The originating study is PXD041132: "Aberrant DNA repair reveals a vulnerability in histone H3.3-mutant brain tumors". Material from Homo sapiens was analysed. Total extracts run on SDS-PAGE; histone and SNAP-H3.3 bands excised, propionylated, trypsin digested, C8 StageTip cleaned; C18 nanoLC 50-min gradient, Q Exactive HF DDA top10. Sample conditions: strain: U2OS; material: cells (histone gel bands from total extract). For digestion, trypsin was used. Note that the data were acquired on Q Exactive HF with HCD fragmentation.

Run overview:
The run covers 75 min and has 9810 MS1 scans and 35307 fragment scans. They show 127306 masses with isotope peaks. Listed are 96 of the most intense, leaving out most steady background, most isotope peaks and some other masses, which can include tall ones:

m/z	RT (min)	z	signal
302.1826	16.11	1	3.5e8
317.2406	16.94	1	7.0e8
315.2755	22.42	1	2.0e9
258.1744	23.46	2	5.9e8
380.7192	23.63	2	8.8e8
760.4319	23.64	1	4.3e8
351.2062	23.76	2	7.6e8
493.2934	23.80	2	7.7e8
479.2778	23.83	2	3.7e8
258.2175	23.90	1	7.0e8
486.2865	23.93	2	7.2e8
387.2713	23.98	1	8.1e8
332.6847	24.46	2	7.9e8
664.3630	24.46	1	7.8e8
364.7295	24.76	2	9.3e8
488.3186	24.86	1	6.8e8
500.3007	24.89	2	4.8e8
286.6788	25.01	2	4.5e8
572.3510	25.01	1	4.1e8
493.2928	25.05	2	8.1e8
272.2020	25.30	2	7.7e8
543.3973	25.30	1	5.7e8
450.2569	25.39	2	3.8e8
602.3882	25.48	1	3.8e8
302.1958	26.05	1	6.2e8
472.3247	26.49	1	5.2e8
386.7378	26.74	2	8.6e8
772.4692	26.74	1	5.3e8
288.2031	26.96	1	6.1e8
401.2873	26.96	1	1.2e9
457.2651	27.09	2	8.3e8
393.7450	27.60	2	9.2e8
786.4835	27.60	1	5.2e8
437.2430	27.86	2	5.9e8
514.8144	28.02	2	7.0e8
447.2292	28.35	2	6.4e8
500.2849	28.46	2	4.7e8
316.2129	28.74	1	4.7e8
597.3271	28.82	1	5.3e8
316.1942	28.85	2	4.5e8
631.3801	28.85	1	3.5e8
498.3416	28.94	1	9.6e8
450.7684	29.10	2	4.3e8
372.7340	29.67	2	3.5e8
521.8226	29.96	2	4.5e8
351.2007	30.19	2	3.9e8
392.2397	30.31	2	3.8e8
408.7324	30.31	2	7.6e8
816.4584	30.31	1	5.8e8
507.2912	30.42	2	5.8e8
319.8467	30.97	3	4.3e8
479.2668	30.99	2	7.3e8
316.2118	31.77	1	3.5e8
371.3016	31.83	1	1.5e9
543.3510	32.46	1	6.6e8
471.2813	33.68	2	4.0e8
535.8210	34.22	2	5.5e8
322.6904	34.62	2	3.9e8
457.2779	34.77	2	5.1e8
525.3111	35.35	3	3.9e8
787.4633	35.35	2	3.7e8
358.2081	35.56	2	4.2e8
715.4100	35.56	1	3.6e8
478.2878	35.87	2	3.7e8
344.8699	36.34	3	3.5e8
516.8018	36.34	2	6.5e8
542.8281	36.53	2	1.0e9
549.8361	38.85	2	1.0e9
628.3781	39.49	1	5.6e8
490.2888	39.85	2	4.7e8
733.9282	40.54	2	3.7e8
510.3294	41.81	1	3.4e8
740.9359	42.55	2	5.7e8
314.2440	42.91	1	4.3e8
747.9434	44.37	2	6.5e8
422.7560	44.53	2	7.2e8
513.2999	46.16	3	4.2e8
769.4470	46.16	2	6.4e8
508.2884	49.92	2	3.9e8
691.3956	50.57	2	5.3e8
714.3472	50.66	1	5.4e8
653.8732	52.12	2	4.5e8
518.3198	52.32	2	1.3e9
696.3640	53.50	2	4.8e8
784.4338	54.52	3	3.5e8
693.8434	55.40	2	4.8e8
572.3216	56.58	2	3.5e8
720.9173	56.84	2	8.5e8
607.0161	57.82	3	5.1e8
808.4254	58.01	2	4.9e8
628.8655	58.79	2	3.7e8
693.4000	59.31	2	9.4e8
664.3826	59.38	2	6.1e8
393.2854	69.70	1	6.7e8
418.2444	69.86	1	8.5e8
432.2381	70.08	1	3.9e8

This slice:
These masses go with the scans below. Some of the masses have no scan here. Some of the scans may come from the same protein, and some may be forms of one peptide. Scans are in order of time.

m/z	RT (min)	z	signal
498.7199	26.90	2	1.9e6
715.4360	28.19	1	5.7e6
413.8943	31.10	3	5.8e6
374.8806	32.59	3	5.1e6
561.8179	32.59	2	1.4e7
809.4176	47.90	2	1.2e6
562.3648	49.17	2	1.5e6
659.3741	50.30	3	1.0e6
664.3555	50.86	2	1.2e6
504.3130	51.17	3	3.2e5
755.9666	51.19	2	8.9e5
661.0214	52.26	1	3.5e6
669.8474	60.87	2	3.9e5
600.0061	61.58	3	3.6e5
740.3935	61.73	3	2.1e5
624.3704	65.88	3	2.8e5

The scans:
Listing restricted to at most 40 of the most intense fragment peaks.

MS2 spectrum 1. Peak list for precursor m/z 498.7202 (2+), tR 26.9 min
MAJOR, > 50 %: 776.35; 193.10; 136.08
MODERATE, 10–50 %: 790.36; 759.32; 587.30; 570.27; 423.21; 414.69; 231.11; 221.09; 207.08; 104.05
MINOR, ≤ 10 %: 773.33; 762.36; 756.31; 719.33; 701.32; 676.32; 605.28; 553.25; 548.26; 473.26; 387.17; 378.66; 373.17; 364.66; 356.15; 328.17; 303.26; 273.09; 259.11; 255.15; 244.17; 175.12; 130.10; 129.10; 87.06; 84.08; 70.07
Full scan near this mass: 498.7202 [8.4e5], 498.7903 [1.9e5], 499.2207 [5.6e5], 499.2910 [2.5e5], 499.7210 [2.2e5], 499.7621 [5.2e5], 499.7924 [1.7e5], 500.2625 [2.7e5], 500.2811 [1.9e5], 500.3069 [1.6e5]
Putative IDs:
  GYGNRQNMG (99%)
Peak assignments: 87.06: imm N, 104.05: imm M, 136.08: imm Y, 193.10: a2, 207.08: y2, 221.09: b2, 328.17: int GNR, 387.17: b7-NH3 2+, 548.26: b5, 605.28: y5, 676.32: b6, 719.33: y6, 759.32: y7-NH3, 762.36: a7, 773.33: b7-NH3, 776.35: y7, 790.36: b7

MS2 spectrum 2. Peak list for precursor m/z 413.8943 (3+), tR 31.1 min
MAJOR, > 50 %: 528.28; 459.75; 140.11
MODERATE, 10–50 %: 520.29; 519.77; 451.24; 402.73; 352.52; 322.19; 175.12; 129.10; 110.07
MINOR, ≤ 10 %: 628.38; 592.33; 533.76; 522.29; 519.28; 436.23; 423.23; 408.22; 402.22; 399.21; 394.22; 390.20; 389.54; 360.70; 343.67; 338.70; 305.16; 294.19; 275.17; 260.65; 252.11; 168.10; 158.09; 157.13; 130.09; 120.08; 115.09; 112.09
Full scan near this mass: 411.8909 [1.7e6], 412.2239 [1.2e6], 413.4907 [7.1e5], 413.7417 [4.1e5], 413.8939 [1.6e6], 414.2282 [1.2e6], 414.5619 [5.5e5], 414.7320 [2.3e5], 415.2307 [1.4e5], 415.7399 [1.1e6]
Putative IDs:
  [Propionyl]-KHNQRPTFR (70%)
  K[Propionyl]HNQRPTFR (20%)
Peak assignments (best match): 110.07: imm H, 112.09: imm R-NH3, 120.08: imm F, 157.13: a1, 158.09: y1-NH3, 175.12: y1, 252.11: int HN, 260.65: y4 2+, 294.19: a2, 305.16: b2-NH3, 322.19: b2, 338.70: y5 2+, 352.52: y8 3+, 360.70: b5 2+, 394.22: y6-NH3 2+, 399.21: int NQR, 402.73: y6 2+, 408.22: parent-NH3 3+, 423.23: y3, 436.23: b3, 451.24: b7-NH3 2+, 459.75: b7 2+, 519.28: y8-H2O 2+, 519.77: y8-NH3 2+, 520.29: y4, 528.28: y8 2+

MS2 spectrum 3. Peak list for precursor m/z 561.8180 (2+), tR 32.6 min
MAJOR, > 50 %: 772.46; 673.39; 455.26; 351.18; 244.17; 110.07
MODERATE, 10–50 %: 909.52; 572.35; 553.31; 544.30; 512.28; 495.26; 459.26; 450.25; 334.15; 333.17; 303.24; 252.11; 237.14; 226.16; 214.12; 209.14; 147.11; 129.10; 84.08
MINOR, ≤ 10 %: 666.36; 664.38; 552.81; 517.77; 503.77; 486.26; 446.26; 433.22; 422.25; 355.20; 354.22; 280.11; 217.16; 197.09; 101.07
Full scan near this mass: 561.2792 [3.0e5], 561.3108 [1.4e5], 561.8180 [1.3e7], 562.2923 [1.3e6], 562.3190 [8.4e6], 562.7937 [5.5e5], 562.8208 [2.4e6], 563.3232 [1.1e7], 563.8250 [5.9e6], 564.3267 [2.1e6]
Putative IDs:
  VNHVTLSQPK (99%)
Peak assignments: 84.08: imm K-NH3, 101.07: imm Q, 110.07: imm H, 129.10: y1-H2O, 147.11: y1, 197.09: b2-NH3, 209.14: int HV-CO, 214.12: b2, 226.16: y2-H2O, 237.14: int HV, 244.17: y2, 252.11: int NH, 333.17: b3-H2O, 334.15: b3-NH3, 351.18: b3, 354.22: y3-H2O, 355.20: y3-NH3, 422.25: a4, 433.22: b4-NH3, 446.26: y8-H2O 2+, 450.25: b4, 455.26: y8 2+, 459.26: y4, 503.77: y9-NH3 2+, 512.28: y9 2+, 552.81: parent-H2O 2+, 553.31: parent-NH3 2+, 572.35: y5, 664.38: b6, 673.39: y6, 772.46: y7, 909.52: y8

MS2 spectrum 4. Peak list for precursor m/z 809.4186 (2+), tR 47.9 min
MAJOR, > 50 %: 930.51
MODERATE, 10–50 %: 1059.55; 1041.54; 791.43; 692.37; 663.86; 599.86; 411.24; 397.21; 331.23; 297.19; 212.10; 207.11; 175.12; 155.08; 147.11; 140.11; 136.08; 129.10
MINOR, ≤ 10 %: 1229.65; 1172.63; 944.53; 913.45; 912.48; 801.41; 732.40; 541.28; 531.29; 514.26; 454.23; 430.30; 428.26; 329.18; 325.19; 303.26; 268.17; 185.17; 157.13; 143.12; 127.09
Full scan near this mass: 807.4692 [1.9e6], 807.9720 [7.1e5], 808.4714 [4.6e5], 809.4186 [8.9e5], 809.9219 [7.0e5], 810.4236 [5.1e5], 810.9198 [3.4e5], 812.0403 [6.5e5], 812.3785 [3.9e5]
Putative IDs:
  AYGPGIEPTGNMVK[Propionyl]K (90%)
Peak assignments: 127.09: int GP-CO, 129.10: y1-H2O, 136.08: imm Y, 147.11: y1, 155.08: int GP, 207.11: a2, 212.10: int GPG, 268.17: int PGI, 325.19: int GPGI, 331.23: y2, 397.21: int PGIE, 430.30: y3, 541.28: b6-H2O, 663.86: y12 2+, 692.37: y13 2+, 732.40: y6, 912.48: y8-H2O, 930.51: y8, 1041.54: y9-H2O, 1059.55: y9, 1172.63: y10, 1229.65: y11

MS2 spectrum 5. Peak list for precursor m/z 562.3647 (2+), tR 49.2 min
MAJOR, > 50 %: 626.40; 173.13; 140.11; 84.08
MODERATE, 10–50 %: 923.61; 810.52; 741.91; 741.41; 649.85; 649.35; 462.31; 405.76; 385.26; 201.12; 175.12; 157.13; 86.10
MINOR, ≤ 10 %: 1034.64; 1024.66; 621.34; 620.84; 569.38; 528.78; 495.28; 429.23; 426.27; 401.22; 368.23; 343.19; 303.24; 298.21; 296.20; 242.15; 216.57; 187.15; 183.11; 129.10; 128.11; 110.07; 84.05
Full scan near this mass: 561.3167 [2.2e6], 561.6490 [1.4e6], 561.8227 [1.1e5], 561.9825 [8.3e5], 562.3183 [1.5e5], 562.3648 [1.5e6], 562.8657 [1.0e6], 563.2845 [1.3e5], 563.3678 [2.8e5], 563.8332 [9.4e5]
Putative IDs:
  VTLK[Propionyl]GK[Propionyl]PIR (90%)
Peak assignments: 86.10: imm L/I, 173.13: a2, 175.12: y1, 183.11: b2-H2O, 201.12: b2, 242.15: int K[Propionyl]G, 296.20: b3-H2O, 298.21: int LK[Propionyl], 368.23: y3-NH3, 385.26: y3, 405.76: y6 2+, 426.27: int K[Propionyl]GK[Propionyl], 462.31: y7 2+, 569.38: y4, 626.40: y5, 810.52: y6, 923.61: y7, 1024.66: y8

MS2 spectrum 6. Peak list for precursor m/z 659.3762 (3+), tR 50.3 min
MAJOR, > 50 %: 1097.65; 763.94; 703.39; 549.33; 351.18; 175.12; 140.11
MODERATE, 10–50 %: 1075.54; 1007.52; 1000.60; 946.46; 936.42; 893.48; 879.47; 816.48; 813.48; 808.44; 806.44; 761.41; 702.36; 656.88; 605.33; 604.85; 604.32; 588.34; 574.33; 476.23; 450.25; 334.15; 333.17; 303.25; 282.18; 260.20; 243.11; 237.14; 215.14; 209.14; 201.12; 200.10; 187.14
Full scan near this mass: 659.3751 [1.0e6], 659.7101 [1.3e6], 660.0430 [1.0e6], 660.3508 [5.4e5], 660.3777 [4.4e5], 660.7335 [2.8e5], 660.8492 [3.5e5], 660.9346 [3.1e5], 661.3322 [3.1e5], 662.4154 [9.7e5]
Relative to scan 3, this peptide measures about 853.49 Da heavier. Shared peaks include scan 3's b3 and b4. Moved by the same mass: scan 3's y1 to 1000.60 (y7 here), y2 to 1097.65 (y8 here).
Putative IDs:
  VNHVTLSQPK[Propionyl]IVKWDR (90%)
Peak assignments: 175.12: y1, 187.14: int TL-CO, 201.12: int VT, 209.14: int HV-CO, 215.14: int TL, 237.14: int HV, 282.18: int PK[Propionyl], 333.17: b3-H2O, 334.15: b3-NH3, 351.18: b3, 450.25: b4, 476.23: y3, 549.33: y8 2+, 588.34: y14 3+, 604.32: y4, 604.85: y9-NH3 2+, 656.88: y10 2+, 703.39: y5, 763.94: y12 2+, 813.48: y13 2+, 816.48: y6, 879.47: b8, 1000.60: y7, 1097.65: y8

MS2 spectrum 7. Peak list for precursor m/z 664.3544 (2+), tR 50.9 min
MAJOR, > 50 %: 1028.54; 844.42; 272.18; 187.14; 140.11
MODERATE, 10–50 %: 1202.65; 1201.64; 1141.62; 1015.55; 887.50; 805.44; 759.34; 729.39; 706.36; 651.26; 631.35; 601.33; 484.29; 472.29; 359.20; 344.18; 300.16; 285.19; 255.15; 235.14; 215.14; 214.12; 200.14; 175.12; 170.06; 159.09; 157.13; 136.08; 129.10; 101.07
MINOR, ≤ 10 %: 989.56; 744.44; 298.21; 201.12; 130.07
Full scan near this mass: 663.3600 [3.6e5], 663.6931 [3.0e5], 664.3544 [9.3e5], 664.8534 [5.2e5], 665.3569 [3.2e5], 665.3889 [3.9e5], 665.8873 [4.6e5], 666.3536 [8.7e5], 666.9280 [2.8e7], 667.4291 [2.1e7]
Putative IDs:
  WLK[Propionyl]DQELSPR (90%)
Peak assignments: 101.07: imm Q, 159.09: imm W, 175.12: y1, 201.12: int LS, 255.15: y2-NH3, 272.18: y2, 298.21: int LK[Propionyl], 359.20: y3, 472.29: y4, 484.29: b3, 601.33: y5, 729.39: y6, 844.42: y7, 1028.54: y8, 1141.62: y9

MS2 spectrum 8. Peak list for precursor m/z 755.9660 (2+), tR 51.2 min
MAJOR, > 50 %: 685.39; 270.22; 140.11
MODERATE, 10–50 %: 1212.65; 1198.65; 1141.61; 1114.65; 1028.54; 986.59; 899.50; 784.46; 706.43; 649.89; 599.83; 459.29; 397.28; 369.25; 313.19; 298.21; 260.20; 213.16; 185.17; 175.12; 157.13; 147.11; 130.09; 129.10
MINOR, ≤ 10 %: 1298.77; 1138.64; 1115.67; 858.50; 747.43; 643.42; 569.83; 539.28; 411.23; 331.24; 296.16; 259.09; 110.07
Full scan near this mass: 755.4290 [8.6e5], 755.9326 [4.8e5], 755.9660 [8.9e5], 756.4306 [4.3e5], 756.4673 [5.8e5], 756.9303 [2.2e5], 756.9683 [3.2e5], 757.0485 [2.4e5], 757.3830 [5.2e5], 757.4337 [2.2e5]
Putative IDs:
  VLK[Propionyl]QKEVEQLIK (90%)
Peak assignments: 129.10: y1-H2O, 130.09: y1-NH3, 147.11: y1, 185.17: a2, 213.16: b2, 260.20: y2, 397.28: b3, 569.83: b9 2+, 649.89: y10 2+, 706.43: y11 2+, 858.50: y7, 986.59: y8, 1114.65: y9, 1138.64: b9, 1298.77: y10

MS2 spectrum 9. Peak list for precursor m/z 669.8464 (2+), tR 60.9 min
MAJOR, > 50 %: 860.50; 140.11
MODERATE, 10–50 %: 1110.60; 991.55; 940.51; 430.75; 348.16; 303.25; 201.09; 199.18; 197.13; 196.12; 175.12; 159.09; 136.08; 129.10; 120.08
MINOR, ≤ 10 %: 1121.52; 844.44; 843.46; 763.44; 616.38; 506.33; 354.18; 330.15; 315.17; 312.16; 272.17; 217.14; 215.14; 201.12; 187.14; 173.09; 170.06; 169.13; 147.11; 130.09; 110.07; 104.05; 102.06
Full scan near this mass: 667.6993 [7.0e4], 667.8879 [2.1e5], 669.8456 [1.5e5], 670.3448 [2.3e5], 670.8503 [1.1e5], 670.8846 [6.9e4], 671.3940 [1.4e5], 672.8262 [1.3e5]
Putative IDs:
  EAFMPFSIGK[Propionyl]R (85%)
  something unlisted (15%)
Peak assignments: 102.06: a1, 104.05: imm M, 120.08: imm F, 173.09: a2, 175.12: y1, 201.09: b2, 201.12: int SI, 330.15: b3-H2O, 348.16: b3, 430.75: y7 2+, 616.38: y5, 763.44: y6, 843.46: y7-NH3, 860.50: y7, 991.55: y8

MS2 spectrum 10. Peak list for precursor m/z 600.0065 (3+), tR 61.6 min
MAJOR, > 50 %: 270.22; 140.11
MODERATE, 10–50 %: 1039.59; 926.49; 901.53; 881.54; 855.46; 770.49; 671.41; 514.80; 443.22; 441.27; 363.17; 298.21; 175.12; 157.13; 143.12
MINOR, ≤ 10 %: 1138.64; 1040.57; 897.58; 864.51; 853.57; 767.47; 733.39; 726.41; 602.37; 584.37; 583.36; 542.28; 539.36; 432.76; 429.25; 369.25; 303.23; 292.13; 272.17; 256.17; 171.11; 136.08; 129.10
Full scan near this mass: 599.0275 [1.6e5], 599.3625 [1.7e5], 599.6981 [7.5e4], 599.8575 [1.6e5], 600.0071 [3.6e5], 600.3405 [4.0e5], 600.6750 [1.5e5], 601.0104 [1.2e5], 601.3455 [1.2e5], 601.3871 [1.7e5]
Putative IDs:
  K[Propionyl]LAYQVLAEK[Propionyl]VHMR (85%)
  something unlisted (15%)
Peak assignments: 136.08: imm Y, 157.13: a1, 175.12: y1, 270.22: a2, 298.21: b2, 363.17: int AYQ, 369.25: b3, 443.22: y3, 542.28: y4, 726.41: y5, 855.46: y6, 926.49: y7, 1039.59: y8, 1138.64: y9

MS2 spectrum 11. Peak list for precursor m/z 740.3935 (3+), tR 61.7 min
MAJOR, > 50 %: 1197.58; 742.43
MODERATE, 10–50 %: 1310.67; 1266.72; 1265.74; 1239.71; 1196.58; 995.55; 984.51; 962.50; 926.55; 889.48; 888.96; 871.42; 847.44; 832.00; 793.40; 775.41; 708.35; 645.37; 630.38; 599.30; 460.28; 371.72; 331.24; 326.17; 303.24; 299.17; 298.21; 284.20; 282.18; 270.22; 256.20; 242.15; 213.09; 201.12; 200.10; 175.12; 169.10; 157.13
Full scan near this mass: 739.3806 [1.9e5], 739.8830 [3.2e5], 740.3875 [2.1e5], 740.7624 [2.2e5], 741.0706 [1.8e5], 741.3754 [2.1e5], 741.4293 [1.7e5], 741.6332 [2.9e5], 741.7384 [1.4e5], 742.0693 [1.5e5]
Putative IDs:
  AQGWQGLKEYDQALADLK[Propionyl]K as its M+1 isotope (30%)
  AQGWQGLKEYDQALADLKK[Propionyl] as its M+1 isotope (10%)
  something unlisted (60%)
Peak assignments (best match): 200.10: b2, 331.24: y2, 630.38: y5

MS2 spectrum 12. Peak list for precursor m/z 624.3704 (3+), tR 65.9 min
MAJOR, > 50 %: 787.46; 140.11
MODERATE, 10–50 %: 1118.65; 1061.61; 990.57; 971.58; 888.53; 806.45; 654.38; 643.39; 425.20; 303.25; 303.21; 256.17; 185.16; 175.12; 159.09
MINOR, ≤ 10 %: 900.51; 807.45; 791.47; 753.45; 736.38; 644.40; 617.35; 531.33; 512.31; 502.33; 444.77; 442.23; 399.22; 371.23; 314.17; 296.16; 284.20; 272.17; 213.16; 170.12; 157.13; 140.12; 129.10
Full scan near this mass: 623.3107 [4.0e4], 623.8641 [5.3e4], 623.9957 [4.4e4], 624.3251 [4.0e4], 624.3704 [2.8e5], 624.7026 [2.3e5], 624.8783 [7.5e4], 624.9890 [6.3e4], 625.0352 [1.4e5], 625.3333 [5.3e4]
Putative IDs:
  IVQEK[Propionyl]VFK[Propionyl]GLDLLEK (85%)
  something unlisted (15%)
Peak assignments: 129.10: y1-H2O, 185.16: a2, 213.16: b2, 371.23: y3-H2O, 399.22: int GLDL, 442.23: int QEK[Propionyl], 502.33: y4, 617.35: y5, 654.38: b5, 753.45: b6, 787.46: y7, 900.51: b7, 971.58: y8, 1118.65: y9

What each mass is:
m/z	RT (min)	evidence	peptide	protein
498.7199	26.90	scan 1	GYGNRQNMG	IGBP1 (or a close relative)
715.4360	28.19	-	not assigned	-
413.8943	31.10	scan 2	[Propionyl]-KHNQRPTFR (site uncertain)	FLNA
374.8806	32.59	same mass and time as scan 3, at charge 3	VNHVTLSQPK	B2M
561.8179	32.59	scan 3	VNHVTLSQPK	B2M
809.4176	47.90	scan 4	AYGPGIEPTGNMVK[Propionyl]K	FLNA
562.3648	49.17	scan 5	VTLK[Propionyl]GK[Propionyl]PIR	L1RE1
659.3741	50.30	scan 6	VNHVTLSQPK[Propionyl]IVKWDR	B2M
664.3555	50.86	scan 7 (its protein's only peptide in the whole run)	WLK[Propionyl]DQELSPR	NDUFB6 (rests on one peptide)
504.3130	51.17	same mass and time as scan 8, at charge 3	VLK[Propionyl]QKEVEQLIK	PSMA4
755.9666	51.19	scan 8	VLK[Propionyl]QKEVEQLIK	PSMA4
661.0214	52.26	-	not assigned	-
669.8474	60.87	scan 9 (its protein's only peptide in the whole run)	EAFMPFSIGK[Propionyl]R	CYP2J2 (rests on one peptide)
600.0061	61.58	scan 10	K[Propionyl]LAYQVLAEK[Propionyl]VHMR	NCAPG
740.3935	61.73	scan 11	AQGWQGLKEYDQALADLK[Propionyl]K as its M+1 isotope (only a guess)	PPID, if the peptide is right
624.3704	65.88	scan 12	IVQEK[Propionyl]VFK[Propionyl]GLDLLEK	IGBP1

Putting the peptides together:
- Scans 1 and 12: 2 peptides of Immunoglobulin-binding protein 1 (IGBP1, P78318). These scans cover residues 37-51 and 331-339 of its 339 residues. 1 of the peptides could also come from a close relative.
- Scans 2 and 4: 2 peptides of Filamin-A (FLNA, P21333). These scans cover residues 92-100 and 286-300 of its 2647 residues.
- Scans 3 and 6: 2 peptides of Beta-2-microglobulin (B2M, P61769). These scans cover residues 102-117 of its 119 residues.